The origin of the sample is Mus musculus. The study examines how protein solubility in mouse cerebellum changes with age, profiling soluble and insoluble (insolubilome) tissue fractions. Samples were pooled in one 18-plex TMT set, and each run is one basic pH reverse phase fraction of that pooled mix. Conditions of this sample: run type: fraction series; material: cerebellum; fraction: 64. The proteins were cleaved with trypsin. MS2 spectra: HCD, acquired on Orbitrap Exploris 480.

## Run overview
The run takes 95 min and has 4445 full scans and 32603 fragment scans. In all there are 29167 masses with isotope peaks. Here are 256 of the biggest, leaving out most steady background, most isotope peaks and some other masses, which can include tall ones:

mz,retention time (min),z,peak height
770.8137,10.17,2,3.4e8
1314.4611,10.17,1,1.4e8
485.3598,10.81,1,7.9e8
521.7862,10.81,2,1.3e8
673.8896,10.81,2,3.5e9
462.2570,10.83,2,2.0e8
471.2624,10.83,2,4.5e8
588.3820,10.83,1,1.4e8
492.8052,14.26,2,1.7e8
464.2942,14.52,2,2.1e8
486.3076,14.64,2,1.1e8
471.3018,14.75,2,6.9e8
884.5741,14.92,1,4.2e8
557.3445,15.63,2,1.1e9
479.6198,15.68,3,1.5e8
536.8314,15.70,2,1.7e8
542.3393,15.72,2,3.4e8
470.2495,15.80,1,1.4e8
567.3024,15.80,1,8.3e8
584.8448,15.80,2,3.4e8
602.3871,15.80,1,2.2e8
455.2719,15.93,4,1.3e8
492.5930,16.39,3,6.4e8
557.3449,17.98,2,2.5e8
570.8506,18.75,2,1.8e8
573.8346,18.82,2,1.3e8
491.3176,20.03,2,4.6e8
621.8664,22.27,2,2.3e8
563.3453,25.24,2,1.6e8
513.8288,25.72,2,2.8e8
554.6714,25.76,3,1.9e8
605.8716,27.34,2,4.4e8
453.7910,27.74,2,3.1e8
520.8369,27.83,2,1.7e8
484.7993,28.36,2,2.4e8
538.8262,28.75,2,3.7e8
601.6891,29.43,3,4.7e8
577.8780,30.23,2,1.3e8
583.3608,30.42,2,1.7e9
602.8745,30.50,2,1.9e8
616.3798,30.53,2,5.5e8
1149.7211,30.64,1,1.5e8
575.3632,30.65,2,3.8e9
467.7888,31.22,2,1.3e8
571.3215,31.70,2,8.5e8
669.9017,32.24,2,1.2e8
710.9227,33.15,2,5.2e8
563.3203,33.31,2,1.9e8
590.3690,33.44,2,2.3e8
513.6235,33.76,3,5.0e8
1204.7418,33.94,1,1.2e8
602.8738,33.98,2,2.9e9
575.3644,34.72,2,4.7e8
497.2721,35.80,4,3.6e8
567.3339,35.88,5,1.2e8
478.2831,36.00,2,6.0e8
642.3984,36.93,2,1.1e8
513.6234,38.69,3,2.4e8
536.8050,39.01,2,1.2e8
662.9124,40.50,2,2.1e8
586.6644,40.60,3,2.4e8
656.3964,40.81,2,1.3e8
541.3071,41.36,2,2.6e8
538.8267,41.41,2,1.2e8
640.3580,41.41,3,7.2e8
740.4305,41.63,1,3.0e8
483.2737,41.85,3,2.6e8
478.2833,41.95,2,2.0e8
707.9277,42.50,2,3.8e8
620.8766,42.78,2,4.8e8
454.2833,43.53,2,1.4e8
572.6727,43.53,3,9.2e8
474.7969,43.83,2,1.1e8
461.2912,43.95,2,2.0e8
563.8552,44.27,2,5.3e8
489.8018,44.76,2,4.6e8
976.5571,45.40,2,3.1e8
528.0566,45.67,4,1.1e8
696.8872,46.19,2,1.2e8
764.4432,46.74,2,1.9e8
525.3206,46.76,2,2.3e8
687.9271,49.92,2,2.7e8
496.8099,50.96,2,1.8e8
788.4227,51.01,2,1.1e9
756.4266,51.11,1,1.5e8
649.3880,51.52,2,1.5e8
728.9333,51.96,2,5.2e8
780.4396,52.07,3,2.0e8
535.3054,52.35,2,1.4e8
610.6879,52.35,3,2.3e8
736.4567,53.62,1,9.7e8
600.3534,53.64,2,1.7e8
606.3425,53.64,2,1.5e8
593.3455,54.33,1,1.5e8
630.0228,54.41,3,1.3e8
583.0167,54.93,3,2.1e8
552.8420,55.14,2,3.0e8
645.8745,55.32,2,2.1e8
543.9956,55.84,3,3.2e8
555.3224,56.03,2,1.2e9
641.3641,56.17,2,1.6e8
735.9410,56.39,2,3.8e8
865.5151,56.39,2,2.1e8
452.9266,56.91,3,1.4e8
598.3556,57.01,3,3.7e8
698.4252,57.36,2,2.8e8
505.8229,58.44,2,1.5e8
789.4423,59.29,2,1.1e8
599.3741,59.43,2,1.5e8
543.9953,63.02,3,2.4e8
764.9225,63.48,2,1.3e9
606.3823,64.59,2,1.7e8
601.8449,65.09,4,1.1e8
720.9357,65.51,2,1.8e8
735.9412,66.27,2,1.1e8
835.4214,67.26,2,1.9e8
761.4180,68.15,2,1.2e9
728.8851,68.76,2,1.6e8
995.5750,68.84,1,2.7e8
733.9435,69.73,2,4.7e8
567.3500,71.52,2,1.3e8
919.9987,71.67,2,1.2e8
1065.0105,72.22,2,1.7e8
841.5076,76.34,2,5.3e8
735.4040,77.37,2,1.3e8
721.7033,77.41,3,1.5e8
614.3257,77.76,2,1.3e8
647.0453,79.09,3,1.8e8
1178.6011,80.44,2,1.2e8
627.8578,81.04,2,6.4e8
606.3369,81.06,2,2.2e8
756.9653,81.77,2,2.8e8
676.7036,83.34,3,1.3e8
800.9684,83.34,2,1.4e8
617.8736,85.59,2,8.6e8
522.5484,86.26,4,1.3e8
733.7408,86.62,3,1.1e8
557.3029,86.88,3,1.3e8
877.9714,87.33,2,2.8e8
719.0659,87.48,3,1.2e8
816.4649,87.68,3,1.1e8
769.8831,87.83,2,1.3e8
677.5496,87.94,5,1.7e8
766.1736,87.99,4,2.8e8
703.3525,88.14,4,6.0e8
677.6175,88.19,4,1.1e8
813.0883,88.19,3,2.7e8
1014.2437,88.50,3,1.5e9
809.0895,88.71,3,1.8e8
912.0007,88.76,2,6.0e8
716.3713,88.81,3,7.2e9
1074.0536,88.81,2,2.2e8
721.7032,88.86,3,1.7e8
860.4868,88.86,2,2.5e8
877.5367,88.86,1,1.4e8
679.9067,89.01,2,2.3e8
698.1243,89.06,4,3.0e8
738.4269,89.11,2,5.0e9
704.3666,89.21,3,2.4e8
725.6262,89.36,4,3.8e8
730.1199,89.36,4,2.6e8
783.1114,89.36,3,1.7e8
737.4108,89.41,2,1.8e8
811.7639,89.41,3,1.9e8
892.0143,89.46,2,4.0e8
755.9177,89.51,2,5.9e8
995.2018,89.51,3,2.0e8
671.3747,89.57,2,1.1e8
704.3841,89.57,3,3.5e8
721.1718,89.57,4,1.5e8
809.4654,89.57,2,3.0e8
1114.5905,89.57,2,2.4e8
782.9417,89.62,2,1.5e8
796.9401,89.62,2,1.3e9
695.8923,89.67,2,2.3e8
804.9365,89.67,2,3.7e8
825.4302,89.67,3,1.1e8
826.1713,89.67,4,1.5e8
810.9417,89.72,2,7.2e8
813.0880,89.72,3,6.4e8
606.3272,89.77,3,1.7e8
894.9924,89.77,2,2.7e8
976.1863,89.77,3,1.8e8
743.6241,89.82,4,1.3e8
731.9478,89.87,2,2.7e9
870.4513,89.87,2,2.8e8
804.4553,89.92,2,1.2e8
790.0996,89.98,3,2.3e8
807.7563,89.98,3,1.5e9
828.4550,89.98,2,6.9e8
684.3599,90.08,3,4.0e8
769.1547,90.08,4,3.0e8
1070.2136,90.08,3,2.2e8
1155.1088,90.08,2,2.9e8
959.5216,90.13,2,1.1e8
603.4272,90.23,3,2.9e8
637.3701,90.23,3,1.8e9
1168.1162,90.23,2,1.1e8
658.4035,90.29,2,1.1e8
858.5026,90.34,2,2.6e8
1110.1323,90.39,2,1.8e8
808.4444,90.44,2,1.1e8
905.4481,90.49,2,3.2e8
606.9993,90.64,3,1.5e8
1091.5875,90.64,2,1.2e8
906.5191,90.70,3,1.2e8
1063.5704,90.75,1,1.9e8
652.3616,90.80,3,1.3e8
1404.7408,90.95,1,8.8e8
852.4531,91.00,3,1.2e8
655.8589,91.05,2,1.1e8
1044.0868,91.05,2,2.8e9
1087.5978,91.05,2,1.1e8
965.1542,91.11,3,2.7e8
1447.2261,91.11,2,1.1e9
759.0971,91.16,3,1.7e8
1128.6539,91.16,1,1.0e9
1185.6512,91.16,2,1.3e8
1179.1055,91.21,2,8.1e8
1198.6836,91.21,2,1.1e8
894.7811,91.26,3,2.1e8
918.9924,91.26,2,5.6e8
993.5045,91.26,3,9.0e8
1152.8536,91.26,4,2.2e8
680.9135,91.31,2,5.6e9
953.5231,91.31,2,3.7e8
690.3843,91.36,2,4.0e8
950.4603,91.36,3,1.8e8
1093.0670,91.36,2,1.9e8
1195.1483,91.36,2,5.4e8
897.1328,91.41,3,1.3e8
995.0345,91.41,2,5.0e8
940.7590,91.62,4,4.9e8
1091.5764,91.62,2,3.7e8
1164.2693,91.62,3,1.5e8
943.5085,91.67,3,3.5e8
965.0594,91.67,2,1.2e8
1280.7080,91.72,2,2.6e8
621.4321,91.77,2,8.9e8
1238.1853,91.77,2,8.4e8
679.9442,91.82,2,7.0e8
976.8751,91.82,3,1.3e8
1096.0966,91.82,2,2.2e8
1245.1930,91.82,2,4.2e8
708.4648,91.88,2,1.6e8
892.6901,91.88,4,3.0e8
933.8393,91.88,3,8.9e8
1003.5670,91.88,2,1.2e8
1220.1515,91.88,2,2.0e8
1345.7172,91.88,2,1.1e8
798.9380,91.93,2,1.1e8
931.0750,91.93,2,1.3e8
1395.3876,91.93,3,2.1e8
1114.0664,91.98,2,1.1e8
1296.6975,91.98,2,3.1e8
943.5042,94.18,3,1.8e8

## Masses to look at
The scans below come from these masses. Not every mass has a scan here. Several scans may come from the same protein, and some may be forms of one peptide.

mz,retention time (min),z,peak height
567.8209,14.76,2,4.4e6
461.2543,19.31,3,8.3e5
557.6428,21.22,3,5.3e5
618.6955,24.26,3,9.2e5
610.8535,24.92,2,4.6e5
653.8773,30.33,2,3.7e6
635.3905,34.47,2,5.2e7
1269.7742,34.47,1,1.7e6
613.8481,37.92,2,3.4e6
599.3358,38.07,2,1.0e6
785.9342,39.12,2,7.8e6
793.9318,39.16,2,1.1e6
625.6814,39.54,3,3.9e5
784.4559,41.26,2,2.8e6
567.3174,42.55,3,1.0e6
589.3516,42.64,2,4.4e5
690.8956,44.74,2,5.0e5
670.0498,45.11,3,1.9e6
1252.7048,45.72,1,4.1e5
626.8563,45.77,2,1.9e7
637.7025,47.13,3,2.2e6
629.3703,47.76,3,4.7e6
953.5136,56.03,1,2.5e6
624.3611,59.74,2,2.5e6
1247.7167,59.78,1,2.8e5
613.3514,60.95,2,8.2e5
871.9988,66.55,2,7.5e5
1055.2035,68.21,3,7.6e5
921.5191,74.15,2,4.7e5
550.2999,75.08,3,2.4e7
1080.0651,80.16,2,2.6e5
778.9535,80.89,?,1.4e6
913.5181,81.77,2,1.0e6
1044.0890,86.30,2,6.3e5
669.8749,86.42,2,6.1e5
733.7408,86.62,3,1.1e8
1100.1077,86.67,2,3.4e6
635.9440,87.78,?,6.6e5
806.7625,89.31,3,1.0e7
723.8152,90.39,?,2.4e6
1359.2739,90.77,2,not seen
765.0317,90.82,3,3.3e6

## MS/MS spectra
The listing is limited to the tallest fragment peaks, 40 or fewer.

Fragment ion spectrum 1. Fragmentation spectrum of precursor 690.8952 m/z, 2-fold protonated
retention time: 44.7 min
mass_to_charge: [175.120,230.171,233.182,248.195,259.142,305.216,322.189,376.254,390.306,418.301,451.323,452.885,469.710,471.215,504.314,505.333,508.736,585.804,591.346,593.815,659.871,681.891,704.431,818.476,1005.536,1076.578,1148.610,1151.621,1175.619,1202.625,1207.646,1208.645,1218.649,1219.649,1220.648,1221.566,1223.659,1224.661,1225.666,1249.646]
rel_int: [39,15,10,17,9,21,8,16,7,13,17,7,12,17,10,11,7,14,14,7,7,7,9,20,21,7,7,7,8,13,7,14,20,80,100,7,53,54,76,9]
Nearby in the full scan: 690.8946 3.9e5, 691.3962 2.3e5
Top candidate: (+304.21)-AGASLNVSTTR 0.99
Peak identities: y1 (175.120); y10 (1005.536); b1 (376.254); b3 (504.314); b4 (591.346); b5 (704.431); b6 (818.476); y2-NH3 (259.142); parent-H2O^2+ (681.891); cleaved tag (305.216)

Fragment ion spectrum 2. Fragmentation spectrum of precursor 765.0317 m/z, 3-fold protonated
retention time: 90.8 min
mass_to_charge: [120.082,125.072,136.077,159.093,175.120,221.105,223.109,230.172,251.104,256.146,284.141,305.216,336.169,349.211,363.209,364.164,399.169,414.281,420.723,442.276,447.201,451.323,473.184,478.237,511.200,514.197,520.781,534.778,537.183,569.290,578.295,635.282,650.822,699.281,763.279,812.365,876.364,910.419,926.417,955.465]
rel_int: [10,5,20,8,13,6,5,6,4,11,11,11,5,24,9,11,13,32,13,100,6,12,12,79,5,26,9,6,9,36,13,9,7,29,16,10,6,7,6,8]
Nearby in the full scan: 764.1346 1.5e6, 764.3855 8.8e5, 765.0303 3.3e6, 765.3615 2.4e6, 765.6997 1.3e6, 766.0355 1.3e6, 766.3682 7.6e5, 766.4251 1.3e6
Top candidate: (+304.21)-HPWDDISYVLPEHM(+15.99)SM(+15.99) 0.98
Peak identities: y4 (537.183); y6 (763.279); y7 (876.364); b1 (442.276); b3^2+ (363.209); b4^2+ (420.723); b5 (955.465); b5^2+ (478.237); b6^2+ (534.778); b7^2+ (578.295); y4-CH4SO (473.184); y6-CH4SO (699.281); y7-CH4SO (812.365); b7-H2O^2+ (569.290); b8-H2O^2+ (650.822); a1 (414.281); int(SY-CO) (223.109); int(SY) (251.104); int(PW-CO) (256.146); int(PW) (284.141); int(PEH) (364.164); int(PWD) (399.169); int(PEHM(+15.99)) (511.200); int(PWDD) (514.197); Y immonium (136.077); W immonium (159.093); cleaved tag (305.216)

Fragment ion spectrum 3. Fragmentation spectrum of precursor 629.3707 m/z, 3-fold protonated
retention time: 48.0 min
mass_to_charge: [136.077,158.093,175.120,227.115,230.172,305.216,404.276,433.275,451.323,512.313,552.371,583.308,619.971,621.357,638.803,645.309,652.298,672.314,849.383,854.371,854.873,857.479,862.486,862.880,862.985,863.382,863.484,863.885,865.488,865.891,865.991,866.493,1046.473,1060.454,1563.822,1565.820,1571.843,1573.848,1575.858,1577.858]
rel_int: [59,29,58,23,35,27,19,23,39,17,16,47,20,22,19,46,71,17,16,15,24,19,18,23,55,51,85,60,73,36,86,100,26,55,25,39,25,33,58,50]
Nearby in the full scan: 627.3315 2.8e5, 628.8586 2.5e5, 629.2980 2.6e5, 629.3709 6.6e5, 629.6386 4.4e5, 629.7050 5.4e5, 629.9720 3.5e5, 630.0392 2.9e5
Top candidate: (+304.21)-QTSIETDRVTK(+304.21) 0.90
Peak identities: y1 (451.323); y2 (552.371); y4^2+ (404.276); y6^2+ (512.313); b1 (433.275); b3 (621.357); b5 (863.484); cleaved tag (305.216)

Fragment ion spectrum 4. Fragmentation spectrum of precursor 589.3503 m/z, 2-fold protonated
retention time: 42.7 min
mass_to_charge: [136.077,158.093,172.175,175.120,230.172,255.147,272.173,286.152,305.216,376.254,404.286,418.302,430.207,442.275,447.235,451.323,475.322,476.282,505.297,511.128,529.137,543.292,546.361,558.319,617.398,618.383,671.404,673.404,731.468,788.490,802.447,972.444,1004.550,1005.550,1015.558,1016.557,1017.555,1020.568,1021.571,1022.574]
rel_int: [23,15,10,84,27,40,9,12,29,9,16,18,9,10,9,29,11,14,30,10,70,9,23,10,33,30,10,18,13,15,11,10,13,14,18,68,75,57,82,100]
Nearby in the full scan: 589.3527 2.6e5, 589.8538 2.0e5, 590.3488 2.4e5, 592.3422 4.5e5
Top candidate: (+304.21)-AEIIGSQR 0.99
Peak identities: y1 (175.120); y4 (447.235); y6 (673.404); y7 (802.447); b1 (376.254); b2 (505.297); b3 (618.383); b4 (731.468); b5 (788.490); y1-NH3 (158.093); y2-NH3 (286.152); y4-NH3 (430.207); y5-NH3 (543.292); cleaved tag (305.216)

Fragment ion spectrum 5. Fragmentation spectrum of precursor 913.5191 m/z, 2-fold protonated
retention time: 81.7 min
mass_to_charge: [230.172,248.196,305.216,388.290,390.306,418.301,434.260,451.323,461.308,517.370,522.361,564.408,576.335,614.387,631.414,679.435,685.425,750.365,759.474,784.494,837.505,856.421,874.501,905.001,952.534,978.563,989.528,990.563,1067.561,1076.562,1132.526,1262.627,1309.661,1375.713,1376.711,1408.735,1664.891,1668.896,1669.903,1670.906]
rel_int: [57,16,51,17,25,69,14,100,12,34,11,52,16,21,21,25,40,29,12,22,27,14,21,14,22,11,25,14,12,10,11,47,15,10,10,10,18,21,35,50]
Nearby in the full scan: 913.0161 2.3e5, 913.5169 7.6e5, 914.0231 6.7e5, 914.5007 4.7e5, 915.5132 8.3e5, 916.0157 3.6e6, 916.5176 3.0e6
Top candidate: (+304.21)-LVNQDDSADLK(+304.21) 0.99
Peak identities: y1 (451.323); y2 (564.408); y3 (679.435); y5 (837.505); y6 (952.534); y7 (1067.561); y9 (1309.661); y10 (1408.735); b1 (418.301); b2 (517.370); b3 (631.414); b4 (759.474); b5 (874.501); b6 (989.528); b7 (1076.562); b9 (1262.627); b10 (1375.713); b3-NH3 (614.387); a1 (390.306); parent-NH3^2+ (905.001); cleaved tag (305.216); b10 isotope (1376.711)

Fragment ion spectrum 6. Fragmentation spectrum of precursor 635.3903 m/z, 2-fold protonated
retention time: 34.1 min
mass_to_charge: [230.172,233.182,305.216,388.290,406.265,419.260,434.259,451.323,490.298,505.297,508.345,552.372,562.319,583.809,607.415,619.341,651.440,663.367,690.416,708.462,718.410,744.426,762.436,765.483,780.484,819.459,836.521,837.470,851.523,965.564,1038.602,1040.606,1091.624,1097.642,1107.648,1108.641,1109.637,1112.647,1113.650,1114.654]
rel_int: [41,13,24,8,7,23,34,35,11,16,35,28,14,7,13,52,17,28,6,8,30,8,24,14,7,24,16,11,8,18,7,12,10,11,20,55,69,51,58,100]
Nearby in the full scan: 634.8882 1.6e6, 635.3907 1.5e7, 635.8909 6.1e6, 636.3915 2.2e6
Top candidate: (+304.21)-EAGTVGK(+304.21) 0.99
Peak identities: y1 (451.323); y2 (508.345); y3 (607.415); y4 (708.462); y5 (765.483); y6 (836.521); b1 (434.259); b2 (505.297); b3 (562.319); b4 (663.367); b5 (762.436); b6 (819.459); b5-H2O (744.426); a1 (406.265); cleaved tag (305.216)

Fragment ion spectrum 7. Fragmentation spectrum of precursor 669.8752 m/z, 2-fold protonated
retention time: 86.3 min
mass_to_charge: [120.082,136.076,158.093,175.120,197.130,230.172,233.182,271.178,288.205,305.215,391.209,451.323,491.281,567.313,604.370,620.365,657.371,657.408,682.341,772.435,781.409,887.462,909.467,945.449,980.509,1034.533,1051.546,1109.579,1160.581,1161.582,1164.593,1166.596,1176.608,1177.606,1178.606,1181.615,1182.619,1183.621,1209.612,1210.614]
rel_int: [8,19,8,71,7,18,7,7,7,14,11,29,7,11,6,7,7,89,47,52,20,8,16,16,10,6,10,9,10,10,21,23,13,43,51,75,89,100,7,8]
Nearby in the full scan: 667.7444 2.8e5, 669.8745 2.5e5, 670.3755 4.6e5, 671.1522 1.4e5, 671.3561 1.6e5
Top candidate: (+304.21)-FDDVQAAIR 0.99
Peak identities: y1 (175.120); y2 (288.205); y6 (657.408); y7 (772.435); y8 (887.462); b2 (567.313); b3 (682.341); b4 (781.409); b5 (909.467); b6 (980.509); b7 (1051.546); y1-NH3 (158.093); y2-NH3 (271.178); F immonium (120.082); cleaved tag (305.215)

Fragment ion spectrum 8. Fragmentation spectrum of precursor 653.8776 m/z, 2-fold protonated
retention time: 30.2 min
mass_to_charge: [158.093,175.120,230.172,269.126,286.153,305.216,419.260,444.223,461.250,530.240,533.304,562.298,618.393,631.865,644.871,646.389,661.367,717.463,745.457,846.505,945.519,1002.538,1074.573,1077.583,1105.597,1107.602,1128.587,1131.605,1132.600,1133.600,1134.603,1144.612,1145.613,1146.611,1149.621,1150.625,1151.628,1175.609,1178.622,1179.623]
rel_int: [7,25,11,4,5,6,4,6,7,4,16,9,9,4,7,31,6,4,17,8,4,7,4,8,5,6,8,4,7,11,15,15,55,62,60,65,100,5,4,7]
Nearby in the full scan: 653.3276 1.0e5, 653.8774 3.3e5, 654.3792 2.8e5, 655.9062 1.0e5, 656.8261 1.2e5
Top candidate: (+304.21)-GGNLVTGTQR 0.99
Peak identities: y1 (175.120); y4 (461.250); y5 (562.298); y6 (661.367); y9 (945.519); b2 (419.260); b3 (533.304); b4 (646.389); b5 (745.457); b6 (846.505); y1-NH3 (158.093); y2-NH3 (286.153); y4-NH3 (444.223); a4 (618.393); a5 (717.463); parent-H2O^2+ (644.871); cleaved tag (305.216)

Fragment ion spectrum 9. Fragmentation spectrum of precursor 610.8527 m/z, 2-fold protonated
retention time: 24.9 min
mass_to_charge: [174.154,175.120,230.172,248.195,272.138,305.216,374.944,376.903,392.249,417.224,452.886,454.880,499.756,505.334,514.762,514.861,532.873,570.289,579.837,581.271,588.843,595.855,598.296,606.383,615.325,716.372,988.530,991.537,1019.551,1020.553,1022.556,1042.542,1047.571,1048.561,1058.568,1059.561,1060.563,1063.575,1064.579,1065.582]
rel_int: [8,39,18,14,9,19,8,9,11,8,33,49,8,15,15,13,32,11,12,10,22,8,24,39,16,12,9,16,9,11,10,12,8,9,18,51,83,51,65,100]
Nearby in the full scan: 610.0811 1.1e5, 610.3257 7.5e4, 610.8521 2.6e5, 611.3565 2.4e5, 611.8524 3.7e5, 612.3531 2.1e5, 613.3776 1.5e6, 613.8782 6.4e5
Top candidate: (+304.21)-SLTPTQNR 0.98
Peak identities: y1 (175.120); y3 (417.224); y5 (615.325); y6 (716.372); b1 (392.249); b2 (505.334); b3 (606.383); y2-NH3 (272.138); y5-NH3 (598.296); cleaved tag (305.216)

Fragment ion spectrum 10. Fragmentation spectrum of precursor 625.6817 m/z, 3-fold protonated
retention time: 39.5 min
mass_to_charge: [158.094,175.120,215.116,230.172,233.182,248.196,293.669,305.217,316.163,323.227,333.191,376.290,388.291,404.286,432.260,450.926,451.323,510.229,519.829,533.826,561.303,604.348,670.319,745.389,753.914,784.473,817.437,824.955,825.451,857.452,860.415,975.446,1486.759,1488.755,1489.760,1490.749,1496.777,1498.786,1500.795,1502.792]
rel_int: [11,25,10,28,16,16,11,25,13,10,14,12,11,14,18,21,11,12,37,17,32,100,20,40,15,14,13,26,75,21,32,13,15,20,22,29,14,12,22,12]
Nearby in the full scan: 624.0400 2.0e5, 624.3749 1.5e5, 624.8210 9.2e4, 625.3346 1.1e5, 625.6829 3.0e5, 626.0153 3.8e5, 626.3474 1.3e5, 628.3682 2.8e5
Top candidate: (+304.21)-VK(+304.21)DDM(+15.99)TEVTGR 0.99
Peak identities: y1 (175.120); y3 (333.191); y4 (432.260); y5 (561.303); b1 (404.286); b4^2+ (533.826); y1-NH3 (158.094); y2-NH3 (215.116); y3-NH3 (316.163); y7-CH4SO (745.389); y8-CH4SO (860.415); y9-CH4SO (975.446); a1 (376.290); parent-CH4SO^3+ (604.348); cleaved tag (305.217)

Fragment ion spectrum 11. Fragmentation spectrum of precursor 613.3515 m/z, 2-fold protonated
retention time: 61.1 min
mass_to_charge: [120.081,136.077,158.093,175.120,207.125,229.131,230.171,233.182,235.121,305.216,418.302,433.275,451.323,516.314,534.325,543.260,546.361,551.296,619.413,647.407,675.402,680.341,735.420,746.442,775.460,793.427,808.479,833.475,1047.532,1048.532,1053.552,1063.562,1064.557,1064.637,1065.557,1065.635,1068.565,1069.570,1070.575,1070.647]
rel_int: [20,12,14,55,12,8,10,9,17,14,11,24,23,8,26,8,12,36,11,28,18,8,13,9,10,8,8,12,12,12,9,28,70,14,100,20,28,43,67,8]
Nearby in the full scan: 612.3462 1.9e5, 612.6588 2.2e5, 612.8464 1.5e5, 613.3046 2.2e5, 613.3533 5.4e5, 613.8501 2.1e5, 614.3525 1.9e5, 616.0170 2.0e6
Top candidate: (+304.21)-QLEASFAR 0.99
Peak identities: y1 (175.120); y5 (551.296); y6 (680.341); y7 (793.427); b1 (433.275); b2 (546.361); b3 (675.402); b4 (746.442); b5 (833.475); y1-NH3 (158.093); y2-NH3 (229.131); a3 (647.407); F immonium (120.081); cleaved tag (305.216)

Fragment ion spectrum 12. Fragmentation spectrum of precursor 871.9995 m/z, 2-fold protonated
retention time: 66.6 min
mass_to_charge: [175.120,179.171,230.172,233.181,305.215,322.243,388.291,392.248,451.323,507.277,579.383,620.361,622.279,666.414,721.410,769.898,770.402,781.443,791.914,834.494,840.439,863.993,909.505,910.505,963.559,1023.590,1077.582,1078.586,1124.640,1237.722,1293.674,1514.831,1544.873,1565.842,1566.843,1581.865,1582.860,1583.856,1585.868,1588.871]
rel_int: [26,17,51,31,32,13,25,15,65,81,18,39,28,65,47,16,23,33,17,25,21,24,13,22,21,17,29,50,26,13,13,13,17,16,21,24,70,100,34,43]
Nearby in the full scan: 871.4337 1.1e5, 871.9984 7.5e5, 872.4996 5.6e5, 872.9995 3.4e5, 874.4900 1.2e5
Top candidate: (+304.21)-SDLTLQDSQK(+304.21) 0.99
Peak identities: y1 (451.323); y2 (579.383); y3 (666.414); y4 (781.443); y5 (909.505); b1 (392.248); b2 (507.277); b3 (620.361); b4 (721.410); b5 (834.494); b7 (1077.582); cleaved tag (305.215)

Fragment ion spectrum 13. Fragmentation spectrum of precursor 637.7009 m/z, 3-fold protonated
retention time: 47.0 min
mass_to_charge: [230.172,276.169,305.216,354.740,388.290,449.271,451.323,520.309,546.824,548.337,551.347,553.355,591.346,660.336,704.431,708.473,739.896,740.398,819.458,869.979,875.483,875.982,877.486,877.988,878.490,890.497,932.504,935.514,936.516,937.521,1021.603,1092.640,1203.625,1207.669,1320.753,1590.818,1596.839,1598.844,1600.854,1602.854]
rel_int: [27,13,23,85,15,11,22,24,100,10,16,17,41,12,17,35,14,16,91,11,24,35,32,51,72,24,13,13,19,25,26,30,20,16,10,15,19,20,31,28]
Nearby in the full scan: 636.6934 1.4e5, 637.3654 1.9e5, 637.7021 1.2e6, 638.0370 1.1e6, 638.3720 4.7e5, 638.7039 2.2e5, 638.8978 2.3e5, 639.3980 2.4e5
Top candidate: (+304.21)-GSAALDAPTDTRK(+304.21) 0.99
Peak identities: y1 (451.323); y3 (708.473); y3^2+ (354.740); y6 (1021.603); y7 (1092.640); y7^2+ (546.824); y8 (1207.669); y9 (1320.753); b2 (449.271); b3 (520.309); b4 (591.346); b5 (704.431); b6 (819.458); b7 (890.497); b10 (1203.625); cleaved tag (305.216)

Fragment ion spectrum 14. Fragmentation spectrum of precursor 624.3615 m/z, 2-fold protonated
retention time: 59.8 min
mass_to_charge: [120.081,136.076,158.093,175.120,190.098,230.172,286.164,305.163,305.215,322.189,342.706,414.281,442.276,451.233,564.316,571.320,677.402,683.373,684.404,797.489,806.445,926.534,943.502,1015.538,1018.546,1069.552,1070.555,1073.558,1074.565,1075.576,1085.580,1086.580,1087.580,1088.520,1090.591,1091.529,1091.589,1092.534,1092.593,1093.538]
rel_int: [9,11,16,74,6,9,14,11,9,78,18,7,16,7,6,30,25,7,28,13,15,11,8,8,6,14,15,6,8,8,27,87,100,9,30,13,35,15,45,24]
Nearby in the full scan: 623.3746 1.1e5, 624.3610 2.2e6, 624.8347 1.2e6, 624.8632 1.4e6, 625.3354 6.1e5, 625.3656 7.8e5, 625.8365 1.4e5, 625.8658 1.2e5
Top candidate: (+304.21)-HELIEFR 0.99
Peak identities: y1 (175.120); y2 (322.189); y3 (451.233); y4 (564.316); y5 (677.402); y6 (806.445); b1 (442.276); b2 (571.320); b3 (684.404); b4 (797.489); b5 (926.534); y1-NH3 (158.093); y2-NH3 (305.163); a1 (414.281); F immonium (120.081); cleaved tag (305.215)

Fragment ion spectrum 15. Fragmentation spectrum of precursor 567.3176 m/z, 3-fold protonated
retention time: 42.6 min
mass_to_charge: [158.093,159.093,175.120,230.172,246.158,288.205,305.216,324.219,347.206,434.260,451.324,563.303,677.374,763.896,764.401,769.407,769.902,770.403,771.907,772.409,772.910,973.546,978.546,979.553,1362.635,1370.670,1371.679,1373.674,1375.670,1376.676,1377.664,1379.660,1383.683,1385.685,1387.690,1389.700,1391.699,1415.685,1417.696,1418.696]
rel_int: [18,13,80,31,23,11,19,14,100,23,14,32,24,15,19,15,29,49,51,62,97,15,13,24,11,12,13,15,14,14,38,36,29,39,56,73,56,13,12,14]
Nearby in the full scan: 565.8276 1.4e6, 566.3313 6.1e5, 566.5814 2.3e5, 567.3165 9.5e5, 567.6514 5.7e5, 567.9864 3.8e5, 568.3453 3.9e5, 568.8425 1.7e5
Top candidate: (+304.21)-EEWGK(+304.21)DTAR 0.99
Peak identities: y1 (175.120); y2 (246.158); y3 (347.206); b1 (434.260); b2 (563.303); b6^2+ (677.374); y1-NH3 (158.093); W immonium (159.093); cleaved tag (305.216)

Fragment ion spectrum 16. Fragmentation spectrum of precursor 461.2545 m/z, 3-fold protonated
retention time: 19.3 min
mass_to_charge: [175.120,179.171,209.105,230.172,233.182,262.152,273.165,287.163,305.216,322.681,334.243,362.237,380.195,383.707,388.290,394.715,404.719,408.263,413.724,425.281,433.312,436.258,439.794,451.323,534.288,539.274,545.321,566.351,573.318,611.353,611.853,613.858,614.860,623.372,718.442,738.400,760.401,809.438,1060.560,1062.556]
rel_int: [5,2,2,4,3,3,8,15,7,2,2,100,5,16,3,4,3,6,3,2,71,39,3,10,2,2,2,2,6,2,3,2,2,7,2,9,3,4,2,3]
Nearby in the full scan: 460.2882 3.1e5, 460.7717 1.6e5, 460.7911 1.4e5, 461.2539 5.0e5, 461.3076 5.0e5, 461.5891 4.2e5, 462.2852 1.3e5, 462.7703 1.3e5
Top candidate: (+304.21)-MHADGDK(+304.21) 0.99
Peak identities: y1 (451.323); y2 (566.351); y3 (623.372); y4 (738.400); y5 (809.438); b1 (436.258); b2 (573.318); b2^2+ (287.163); b3^2+ (322.681); b4^2+ (380.195); y1-H2O (433.312); a1 (408.263); a2 (545.321); cleaved tag (305.216)

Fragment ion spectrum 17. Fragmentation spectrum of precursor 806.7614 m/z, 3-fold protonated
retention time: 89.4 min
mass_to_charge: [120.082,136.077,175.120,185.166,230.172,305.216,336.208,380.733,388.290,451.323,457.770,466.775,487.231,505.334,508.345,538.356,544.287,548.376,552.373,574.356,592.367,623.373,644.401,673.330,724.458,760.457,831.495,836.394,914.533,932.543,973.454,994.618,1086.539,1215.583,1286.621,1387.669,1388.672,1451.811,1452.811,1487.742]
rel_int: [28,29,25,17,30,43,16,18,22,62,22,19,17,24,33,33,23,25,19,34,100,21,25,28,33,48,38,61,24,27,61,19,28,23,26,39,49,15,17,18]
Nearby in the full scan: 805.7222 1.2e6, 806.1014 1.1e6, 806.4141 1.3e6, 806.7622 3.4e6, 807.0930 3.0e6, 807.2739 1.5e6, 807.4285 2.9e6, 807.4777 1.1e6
Top candidate: (+304.21)-SLSPAATVTAELHYEQGSPR 0.99
Peak identities: y1 (175.120); y5 (544.287); y6 (673.330); y7 (836.394); y8 (973.454); y8^2+ (487.231); y9 (1086.539); y10 (1215.583); y11 (1286.621); y12 (1387.669); b2 (505.334); b3 (592.367); b5 (760.457); b6 (831.495); b7 (932.543); b3-H2O (574.356); b7-H2O (914.533); Y immonium (136.077); cleaved tag (305.216); y12 isotope (1388.672)

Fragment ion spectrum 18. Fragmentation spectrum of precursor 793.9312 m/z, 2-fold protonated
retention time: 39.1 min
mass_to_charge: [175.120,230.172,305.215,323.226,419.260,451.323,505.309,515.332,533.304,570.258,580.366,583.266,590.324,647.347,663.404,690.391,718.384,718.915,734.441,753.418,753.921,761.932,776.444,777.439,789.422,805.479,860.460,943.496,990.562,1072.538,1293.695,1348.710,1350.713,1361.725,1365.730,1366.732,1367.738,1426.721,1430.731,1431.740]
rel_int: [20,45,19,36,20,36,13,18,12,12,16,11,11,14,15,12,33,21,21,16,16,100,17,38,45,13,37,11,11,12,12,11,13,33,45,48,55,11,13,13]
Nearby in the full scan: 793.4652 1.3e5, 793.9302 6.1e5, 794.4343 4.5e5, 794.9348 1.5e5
Top candidate: (+304.21)-NNGGAAAM(+15.99)EK(+304.21) 0.99
Peak identities: y1 (451.323); y2 (580.366); b1 (419.260); b2 (533.304); b3 (590.324); b4 (647.347); b5 (718.384); b6 (789.422); b7 (860.460); y3-CH4SO (663.404); y4-CH4SO (734.441); y5-CH4SO (805.479); y8-CH4SO (990.562); b8-CH4SO (943.496); b9-CH4SO (1072.538); a2 (505.309); a5 (690.391); parent-CH4SO^2+ (761.932); cleaved tag (305.215)

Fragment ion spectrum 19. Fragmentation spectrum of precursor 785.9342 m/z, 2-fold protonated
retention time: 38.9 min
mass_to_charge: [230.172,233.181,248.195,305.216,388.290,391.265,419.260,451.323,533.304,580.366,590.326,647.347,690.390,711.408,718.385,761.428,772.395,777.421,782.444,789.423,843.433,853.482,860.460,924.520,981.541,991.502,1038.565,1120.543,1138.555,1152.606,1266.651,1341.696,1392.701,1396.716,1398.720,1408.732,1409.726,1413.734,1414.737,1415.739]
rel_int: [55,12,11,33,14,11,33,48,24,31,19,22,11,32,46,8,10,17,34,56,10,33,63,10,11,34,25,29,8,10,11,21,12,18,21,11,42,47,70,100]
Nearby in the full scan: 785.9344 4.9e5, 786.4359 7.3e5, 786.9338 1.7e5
Compared with scan 18, this peptide measures about 15.99 Da lighter. Recurring here: scan 18's b2, b3, b4, b5, b6, b7, y1 and y2.
Top candidate: (+304.21)-NNGGAAAMEK(+304.21) 0.99
Peak identities: y1 (451.323); y2 (580.366); y3 (711.408); y4 (782.444); y5 (853.482); y6 (924.520); y7 (981.541); y8 (1038.565); y9 (1152.606); b1 (419.260); b2 (533.304); b3 (590.326); b4 (647.347); b5 (718.385); b6 (789.423); b7 (860.460); b8 (991.502); b9 (1120.543); b6-NH3 (772.395); b7-NH3 (843.433); a1 (391.265); a5 (690.390); a6 (761.428); parent-NH3^2+ (777.421); cleaved tag (305.216)

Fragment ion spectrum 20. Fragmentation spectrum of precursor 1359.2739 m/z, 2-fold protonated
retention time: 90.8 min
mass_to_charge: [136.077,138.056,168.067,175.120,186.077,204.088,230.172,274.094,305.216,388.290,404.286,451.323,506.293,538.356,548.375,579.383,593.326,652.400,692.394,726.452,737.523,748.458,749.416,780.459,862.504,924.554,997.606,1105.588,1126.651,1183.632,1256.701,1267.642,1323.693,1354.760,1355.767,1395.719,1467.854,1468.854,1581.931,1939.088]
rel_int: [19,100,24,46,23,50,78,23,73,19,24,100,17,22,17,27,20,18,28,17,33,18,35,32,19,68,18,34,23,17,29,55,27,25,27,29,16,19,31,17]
Top candidate: (+304.21)-K(+304.21)MEEEVLLLEDQNSK(+304.21) 0.99
Peak identities: y1 (451.323); y2 (538.356); y3 (652.400); y4 (780.459); b1 (737.523); b3 (997.606); b4 (1126.651); b6 (1354.760); b7 (1467.854); cleaved tag (305.216); b6 isotope (1355.767); b7 isotope (1468.854)

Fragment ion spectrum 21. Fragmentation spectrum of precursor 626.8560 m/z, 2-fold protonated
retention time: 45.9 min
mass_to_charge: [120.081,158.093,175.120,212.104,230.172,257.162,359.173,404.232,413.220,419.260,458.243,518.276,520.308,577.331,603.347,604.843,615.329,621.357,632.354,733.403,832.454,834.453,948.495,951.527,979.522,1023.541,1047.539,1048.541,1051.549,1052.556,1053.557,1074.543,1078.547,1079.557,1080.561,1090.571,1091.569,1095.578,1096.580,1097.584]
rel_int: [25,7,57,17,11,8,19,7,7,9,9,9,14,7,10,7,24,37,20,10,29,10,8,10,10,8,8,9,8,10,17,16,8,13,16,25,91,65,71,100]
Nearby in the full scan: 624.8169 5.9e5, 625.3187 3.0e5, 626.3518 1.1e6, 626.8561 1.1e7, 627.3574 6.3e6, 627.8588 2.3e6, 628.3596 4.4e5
Top candidate: (+304.21)-NTTPNFVR 0.99
Peak identities: y1 (175.120); y5 (632.354); y6 (733.403); y7 (834.453); b1 (419.260); b2 (520.308); b3 (621.357); b5 (832.454); b6 (979.522); y1-NH3 (158.093); y2-NH3 (257.162); y3-NH3 (404.232); y4-NH3 (518.276); y5-NH3 (615.329); b3-H2O (603.347); a6 (951.527); int(PNF) (359.173); int(PNFV) (458.243); F immonium (120.081)

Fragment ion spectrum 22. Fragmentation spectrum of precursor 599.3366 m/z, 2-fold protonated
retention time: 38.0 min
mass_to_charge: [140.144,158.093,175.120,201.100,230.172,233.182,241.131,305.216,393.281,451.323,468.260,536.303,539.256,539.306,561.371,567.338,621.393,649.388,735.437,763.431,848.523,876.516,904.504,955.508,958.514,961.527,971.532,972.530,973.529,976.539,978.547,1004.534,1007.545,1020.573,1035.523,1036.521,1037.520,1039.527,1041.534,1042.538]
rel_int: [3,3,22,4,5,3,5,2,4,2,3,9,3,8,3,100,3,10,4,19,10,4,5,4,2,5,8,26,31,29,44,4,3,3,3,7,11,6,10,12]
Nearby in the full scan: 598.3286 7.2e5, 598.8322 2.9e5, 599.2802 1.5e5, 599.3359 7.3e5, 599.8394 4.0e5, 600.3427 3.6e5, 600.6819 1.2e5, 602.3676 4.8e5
Top candidate: (+304.21)-GSSLNIM(+15.99)R 0.99
Peak identities: y1 (175.120); b3 (536.303); b4 (649.388); b5 (763.431); b6 (876.516); y1-NH3 (158.093); a4 (621.393); a5 (735.437); a6 (848.523); parent-CH4SO^2+ (567.338); cleaved tag (305.216)

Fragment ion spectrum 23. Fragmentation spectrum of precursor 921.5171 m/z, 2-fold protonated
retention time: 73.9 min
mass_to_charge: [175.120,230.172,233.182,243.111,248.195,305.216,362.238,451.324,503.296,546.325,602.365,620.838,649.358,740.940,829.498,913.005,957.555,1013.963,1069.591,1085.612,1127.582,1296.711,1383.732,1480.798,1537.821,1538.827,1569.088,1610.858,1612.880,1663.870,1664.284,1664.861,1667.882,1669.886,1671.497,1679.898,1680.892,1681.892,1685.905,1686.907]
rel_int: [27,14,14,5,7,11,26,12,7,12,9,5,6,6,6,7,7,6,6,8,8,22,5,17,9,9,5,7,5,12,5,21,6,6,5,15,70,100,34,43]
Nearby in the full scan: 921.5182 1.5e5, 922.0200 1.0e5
Top candidate: (+304.21)-GPSPNQQNIVQSLR 0.99
Peak identities: y1 (175.120); y4 (503.296); y5 (602.365); y7 (829.498); y8 (957.555); y9 (1085.612); y11 (1296.711); y12 (1383.732); y13 (1480.798); b1 (362.238); b3 (546.325); b8 (1127.582); parent-NH3^2+ (913.005); cleaved tag (305.216)

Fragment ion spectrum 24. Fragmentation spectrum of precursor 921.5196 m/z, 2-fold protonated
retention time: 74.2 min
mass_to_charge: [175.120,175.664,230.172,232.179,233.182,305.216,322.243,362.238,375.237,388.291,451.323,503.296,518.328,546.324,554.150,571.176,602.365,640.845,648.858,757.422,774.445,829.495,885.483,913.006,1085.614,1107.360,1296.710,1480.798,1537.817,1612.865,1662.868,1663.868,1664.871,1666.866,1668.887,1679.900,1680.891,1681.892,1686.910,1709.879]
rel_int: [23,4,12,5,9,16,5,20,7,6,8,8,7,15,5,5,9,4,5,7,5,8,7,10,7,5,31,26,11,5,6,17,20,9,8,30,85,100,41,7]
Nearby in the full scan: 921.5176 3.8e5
The same precursor as scan 23 and at about the same time. Shared peaks include scan 23's b3, y1, y4, y5, y7, y9, y11 and y13.
Top candidate: (+304.21)-GPSPNQQNIVQSLR 0.99
Peak identities: y1 (175.120); y3 (375.237); y4 (503.296); y5 (602.365); y7 (829.495); y9 (1085.614); y11 (1296.710); y11^2+ (648.858); y13 (1480.798); b1 (362.238); b3 (546.324); b5 (757.422); b6 (885.483); a3 (518.328); parent-NH3^2+ (913.006); cleaved tag (305.216)

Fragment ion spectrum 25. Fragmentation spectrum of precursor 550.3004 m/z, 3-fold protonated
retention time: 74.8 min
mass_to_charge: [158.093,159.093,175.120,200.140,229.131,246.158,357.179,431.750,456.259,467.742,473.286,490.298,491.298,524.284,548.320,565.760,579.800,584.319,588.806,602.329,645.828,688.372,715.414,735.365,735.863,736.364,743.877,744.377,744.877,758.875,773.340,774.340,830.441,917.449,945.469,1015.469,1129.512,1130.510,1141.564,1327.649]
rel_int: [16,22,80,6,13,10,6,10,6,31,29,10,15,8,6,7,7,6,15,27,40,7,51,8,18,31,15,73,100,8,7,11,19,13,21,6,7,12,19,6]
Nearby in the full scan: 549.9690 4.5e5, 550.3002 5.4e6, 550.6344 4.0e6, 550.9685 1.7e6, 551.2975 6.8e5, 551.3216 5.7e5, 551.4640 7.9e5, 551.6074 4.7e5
Top candidate: (+304.21)-WGRDDIENIAR 0.99
Peak identities: y1 (175.120); y2 (246.158); y4 (473.286); y5 (602.329); y6 (715.414); y7 (830.441); y8 (945.469); y10^2+ (579.800); b1 (491.298); b2 (548.320); b5^2+ (467.742); b6^2+ (524.284); b7^2+ (588.806); b8^2+ (645.828); y1-NH3 (158.093); y2-NH3 (229.131); y4-NH3 (456.259); y5-H2O (584.319); y10-NH3 (1141.564); b5-NH3 (917.449); int(IEN) (357.179); W immonium (159.093)

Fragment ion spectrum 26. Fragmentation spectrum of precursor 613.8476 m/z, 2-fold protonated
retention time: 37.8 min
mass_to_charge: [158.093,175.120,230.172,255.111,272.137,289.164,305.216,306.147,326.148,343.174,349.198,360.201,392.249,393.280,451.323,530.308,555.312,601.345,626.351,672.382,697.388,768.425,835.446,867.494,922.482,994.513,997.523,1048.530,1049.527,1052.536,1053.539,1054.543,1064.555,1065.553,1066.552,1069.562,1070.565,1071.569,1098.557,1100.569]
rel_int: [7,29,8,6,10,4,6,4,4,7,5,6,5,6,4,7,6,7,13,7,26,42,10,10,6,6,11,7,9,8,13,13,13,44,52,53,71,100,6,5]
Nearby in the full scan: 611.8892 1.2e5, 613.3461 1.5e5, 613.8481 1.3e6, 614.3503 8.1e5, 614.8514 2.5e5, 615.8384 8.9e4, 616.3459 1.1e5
Top candidate: (+304.21)-SYAAAVANR 0.99
Peak identities: y1 (175.120); y2 (289.164); y3 (360.201); y5 (530.308); y6 (601.345); y7 (672.382); y8 (835.446); b1 (392.249); b2 (555.312); b3 (626.351); b4 (697.388); b5 (768.425); b6 (867.494); y1-NH3 (158.093); y2-NH3 (272.137); y3-NH3 (343.174); int(YAA) (306.147); cleaved tag (305.216)

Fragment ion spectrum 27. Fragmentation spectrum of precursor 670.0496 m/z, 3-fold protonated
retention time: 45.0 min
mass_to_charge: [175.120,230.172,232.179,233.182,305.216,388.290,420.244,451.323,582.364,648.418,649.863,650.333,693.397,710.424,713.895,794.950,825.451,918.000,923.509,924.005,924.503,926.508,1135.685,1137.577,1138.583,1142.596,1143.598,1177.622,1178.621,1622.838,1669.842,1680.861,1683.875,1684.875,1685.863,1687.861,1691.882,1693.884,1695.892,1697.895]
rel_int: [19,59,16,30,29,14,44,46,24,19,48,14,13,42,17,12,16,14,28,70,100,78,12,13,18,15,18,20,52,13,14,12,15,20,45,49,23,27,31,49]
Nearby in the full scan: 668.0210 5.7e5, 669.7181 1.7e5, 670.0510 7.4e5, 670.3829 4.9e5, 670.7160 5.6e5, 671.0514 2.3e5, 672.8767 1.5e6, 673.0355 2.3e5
Top candidate: (+304.21)-DTEK(+304.21)TDQMK(+304.21) 0.99
Peak identities: y1 (451.323); y2 (582.364); y3 (710.424); y4 (825.451); y5 (926.508); y8^2+ (794.950); b1 (420.244); b3 (650.333); b6^2+ (649.863); b7^2+ (713.895); y3-NH3 (693.397); cleaved tag (305.216)

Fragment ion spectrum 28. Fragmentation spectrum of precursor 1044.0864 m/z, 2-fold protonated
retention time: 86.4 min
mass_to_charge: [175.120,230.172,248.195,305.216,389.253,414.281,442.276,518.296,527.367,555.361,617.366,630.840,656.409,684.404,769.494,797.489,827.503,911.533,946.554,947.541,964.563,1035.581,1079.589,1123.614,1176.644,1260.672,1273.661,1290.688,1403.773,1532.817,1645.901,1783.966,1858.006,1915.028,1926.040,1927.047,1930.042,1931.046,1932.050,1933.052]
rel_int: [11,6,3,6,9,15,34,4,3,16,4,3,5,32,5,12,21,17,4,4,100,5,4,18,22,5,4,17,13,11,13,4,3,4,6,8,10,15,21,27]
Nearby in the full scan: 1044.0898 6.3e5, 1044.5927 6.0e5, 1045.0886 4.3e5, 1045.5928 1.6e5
Top candidate: (+304.21)-HLEINPDHPIVETLR 0.99
Peak identities: y1 (175.120); y3 (389.253); y4 (518.296); y5 (617.366); y7 (827.503); y8 (964.563); y9 (1079.589); y10 (1176.644); y11 (1290.688); y12 (1403.773); y13 (1532.817); y14 (1645.901); b1 (442.276); b2 (555.361); b3 (684.404); b4 (797.489); b5 (911.533); b7 (1123.614); b8 (1260.672); b8^2+ (630.840); y8-H2O (946.554); y8-NH3 (947.541); y11-NH3 (1273.661); a1 (414.281); a2 (527.367); a3 (656.409); a4 (769.494); parent-NH3^2+ (1035.581); cleaved tag (305.216)

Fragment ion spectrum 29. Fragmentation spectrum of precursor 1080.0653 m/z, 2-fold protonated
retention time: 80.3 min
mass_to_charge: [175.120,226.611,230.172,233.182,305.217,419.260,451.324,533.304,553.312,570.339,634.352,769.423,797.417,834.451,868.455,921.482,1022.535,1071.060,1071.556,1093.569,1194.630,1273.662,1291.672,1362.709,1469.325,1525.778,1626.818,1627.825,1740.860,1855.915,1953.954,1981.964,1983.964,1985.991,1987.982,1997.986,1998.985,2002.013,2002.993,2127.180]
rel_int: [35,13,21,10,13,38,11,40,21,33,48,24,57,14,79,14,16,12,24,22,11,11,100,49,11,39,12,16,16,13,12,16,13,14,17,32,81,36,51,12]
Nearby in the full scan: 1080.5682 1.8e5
Top candidate: (+304.21)-NNTYAPTATSYTPNLAR 0.99
Peak identities: y1 (175.120); y5 (570.339); y7 (834.451); y8 (921.482); y9 (1022.535); y10 (1093.569); y12 (1291.672); y13 (1362.709); y14 (1525.778); y15 (1626.818); y16 (1740.860); b1 (419.260); b2 (533.304); b3 (634.352); b4 (797.417); b5 (868.455); y5-NH3 (553.312); y12-H2O (1273.662); a4 (769.423); parent-H2O^2+ (1071.060); parent-NH3^2+ (1071.556); cleaved tag (305.217); y15 isotope (1627.825)

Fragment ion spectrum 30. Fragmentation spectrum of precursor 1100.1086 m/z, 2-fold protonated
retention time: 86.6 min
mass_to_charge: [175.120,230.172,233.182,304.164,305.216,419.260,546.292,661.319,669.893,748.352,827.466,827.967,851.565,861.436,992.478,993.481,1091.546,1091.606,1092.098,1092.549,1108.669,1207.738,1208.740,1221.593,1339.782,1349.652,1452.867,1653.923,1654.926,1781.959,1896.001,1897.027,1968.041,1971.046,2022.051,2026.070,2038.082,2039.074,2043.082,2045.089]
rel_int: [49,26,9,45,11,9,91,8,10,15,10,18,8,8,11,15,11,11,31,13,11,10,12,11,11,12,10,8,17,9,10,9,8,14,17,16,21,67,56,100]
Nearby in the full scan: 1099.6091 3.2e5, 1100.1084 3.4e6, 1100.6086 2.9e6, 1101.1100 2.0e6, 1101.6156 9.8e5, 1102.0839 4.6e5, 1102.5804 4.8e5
Top candidate: (+304.21)-NK(+304.21)QEVMISDLEER 0.99
Peak identities: y1 (175.120); y2 (304.164); y4 (546.292); y5 (661.319); y6 (748.352); y7 (861.436); y8 (992.478); y9 (1091.546); b1 (419.260); b2 (851.565); b4 (1108.669); b5 (1207.738); b6^2+ (669.893); b9 (1653.923); b9^2+ (827.466); cleaved tag (305.216); b9^2+ isotope (827.967); y9 isotope (1092.549); b5 isotope (1208.740)

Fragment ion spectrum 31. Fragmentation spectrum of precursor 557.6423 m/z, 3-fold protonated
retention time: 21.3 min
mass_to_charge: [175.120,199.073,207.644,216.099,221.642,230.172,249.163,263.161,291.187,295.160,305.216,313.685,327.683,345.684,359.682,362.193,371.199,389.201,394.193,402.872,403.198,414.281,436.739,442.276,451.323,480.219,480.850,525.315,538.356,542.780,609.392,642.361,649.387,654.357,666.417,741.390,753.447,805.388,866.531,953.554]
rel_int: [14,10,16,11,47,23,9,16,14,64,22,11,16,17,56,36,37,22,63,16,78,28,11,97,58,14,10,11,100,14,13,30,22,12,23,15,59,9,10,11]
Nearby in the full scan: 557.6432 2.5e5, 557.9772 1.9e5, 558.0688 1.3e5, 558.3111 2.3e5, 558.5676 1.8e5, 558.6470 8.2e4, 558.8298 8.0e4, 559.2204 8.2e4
Top candidate: (+304.21)-HM(+15.99)ESLSQSK(+304.21) 0.99
Peak identities: y1 (451.323); y2 (538.356); y3 (666.417); y4 (753.447); y5 (866.531); b1 (442.276); b1^2+ (221.642); b2^2+ (295.160); b3^2+ (359.682); b4 (805.388); b4^2+ (403.198); y3-NH3 (649.387); b2-CH4SO (525.315); b3-CH4SO (654.357); b4-CH4SO (741.390); b4-H2O^2+ (394.193); a1 (414.281); int(SQ) (216.099); cleaved tag (305.216)

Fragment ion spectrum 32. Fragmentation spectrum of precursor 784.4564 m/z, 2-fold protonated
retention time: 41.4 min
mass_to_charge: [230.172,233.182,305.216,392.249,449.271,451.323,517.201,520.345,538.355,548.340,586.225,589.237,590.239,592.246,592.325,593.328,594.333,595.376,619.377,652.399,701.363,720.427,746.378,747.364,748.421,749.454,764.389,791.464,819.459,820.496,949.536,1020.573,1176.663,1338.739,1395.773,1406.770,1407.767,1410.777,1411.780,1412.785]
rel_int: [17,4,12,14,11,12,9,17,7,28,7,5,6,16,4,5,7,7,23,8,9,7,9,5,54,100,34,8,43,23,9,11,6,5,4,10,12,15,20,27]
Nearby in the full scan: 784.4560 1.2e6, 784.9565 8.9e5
Top candidate: (+304.21)-SGVAEAPGGSK(+304.21) 0.99
Peak identities: y1 (451.323); y2 (538.355); y3 (595.376); y4 (652.399); y5 (749.454); y6 (820.496); y7 (949.536); y8 (1020.573); y10 (1176.663); b1 (392.249); b2 (449.271); b3 (548.340); b4 (619.377); b5 (748.421); b6 (819.459); a3 (520.345); a5 (720.427); a6 (791.464); cleaved tag (305.216)

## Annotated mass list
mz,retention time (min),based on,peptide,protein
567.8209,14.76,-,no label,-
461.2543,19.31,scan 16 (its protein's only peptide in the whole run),(+304.21)-MHADGDK(+304.21),Zfand1 (rests on one peptide)
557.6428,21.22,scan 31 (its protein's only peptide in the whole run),(+304.21)-HM(+15.99)ESLSQSK(+304.21),Edc3 (rests on one peptide)
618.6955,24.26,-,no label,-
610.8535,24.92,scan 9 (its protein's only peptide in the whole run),(+304.21)-SLTPTQNR,Tnfrsf21 (rests on one peptide)
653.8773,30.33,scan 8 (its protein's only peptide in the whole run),(+304.21)-GGNLVTGTQR,Khnyn (rests on one peptide)
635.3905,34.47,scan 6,(+304.21)-EAGTVGK(+304.21),Fn3krp
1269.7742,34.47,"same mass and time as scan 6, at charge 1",(+304.21)-EAGTVGK(+304.21),Fn3krp
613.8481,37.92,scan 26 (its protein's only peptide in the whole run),(+304.21)-SYAAAVANR,Mtmr3 (rests on one peptide)
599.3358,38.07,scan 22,(+304.21)-GSSLNIM(+15.99)R,Fn3krp
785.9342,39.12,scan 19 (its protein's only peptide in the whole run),(+304.21)-NNGGAAAMEK(+304.21),Psat1 (rests on one peptide)
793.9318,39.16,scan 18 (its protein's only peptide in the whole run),(+304.21)-NNGGAAAM(+15.99)EK(+304.21),Psat1 (rests on one peptide)
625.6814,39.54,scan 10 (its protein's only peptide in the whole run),(+304.21)-VK(+304.21)DDM(+15.99)TEVTGR,Ago1 (rests on one peptide)
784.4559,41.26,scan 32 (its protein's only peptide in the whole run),(+304.21)-SGVAEAPGGSK(+304.21),Brd8 (rests on one peptide)
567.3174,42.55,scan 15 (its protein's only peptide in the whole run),(+304.21)-EEWGK(+304.21)DTAR,Mark1 (rests on one peptide)
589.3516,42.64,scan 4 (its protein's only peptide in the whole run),(+304.21)-AEIIGSQR,Thnsl1 (rests on one peptide)
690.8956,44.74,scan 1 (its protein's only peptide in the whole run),(+304.21)-AGASLNVSTTR,Ankrd10 (rests on one peptide)
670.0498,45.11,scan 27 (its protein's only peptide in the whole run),(+304.21)-DTEK(+304.21)TDQMK(+304.21),Flii (rests on one peptide)
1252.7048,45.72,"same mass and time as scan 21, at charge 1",(+304.21)-NTTPNFVR,a variant or close relative of Myh10
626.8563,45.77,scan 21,(+304.21)-NTTPNFVR,a variant or close relative of Myh10
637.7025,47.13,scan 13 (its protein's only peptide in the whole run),(+304.21)-GSAALDAPTDTRK(+304.21),Ercc4 (rests on one peptide)
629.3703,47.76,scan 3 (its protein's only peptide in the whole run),(+304.21)-QTSIETDRVTK(+304.21),Rabgef1 (rests on one peptide)
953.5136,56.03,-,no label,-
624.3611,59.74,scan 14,(+304.21)-HELIEFR,Cltc
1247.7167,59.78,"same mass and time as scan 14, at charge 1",(+304.21)-HELIEFR,Cltc
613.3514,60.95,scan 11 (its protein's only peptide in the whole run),(+304.21)-QLEASFAR,Ripor2 (rests on one peptide)
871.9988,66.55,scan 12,(+304.21)-SDLTLQDSQK(+304.21),Plekhg1
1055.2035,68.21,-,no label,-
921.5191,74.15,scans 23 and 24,(+304.21)-GPSPNQQNIVQSLR,Plekhg1
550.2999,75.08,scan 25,(+304.21)-WGRDDIENIAR,Smarca5
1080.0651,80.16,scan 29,(+304.21)-NNTYAPTATSYTPNLAR,Gabra1
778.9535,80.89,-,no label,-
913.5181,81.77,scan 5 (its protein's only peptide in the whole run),(+304.21)-LVNQDDSADLK(+304.21),Mtcl1 (rests on one peptide)
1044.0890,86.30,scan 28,(+304.21)-HLEINPDHPIVETLR,Hsp90ab1
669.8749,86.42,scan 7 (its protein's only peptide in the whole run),(+304.21)-FDDVQAAIR,Plxnd1 (rests on one peptide)
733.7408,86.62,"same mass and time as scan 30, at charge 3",(+304.21)-NK(+304.21)QEVMISDLEER,Myh10
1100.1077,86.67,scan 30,(+304.21)-NK(+304.21)QEVMISDLEER,Myh10
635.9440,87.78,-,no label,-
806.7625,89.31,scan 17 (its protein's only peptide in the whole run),(+304.21)-SLSPAATVTAELHYEQGSPR,C2cd2l (rests on one peptide)
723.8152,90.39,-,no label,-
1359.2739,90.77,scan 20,(+304.21)-K(+304.21)MEEEVLLLEDQNSK(+304.21),Myh10
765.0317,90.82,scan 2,(+304.21)-HPWDDISYVLPEHM(+15.99)SM(+15.99),Acly

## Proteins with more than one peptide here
- Scans 6 and 22: 2 peptides of Ketosamine-3-kinase (Fn3krp, Q8K274). These scans cover residues 124-130 and 298-305 of its 309 residues.
- Scans 12, 23 and 24: 2 peptides of Pleckstrin homology domain containing, family G (with RhoGef domain) member 1 (Plekhg1, A0A5F8MPP0). These scans cover residues 1324-1333 and 1440-1453 of its 1465 residues.
- Scans 20, 21 and 30: 3 peptides of Myosin-10 (Myh10, Q61879) or of its close relatives.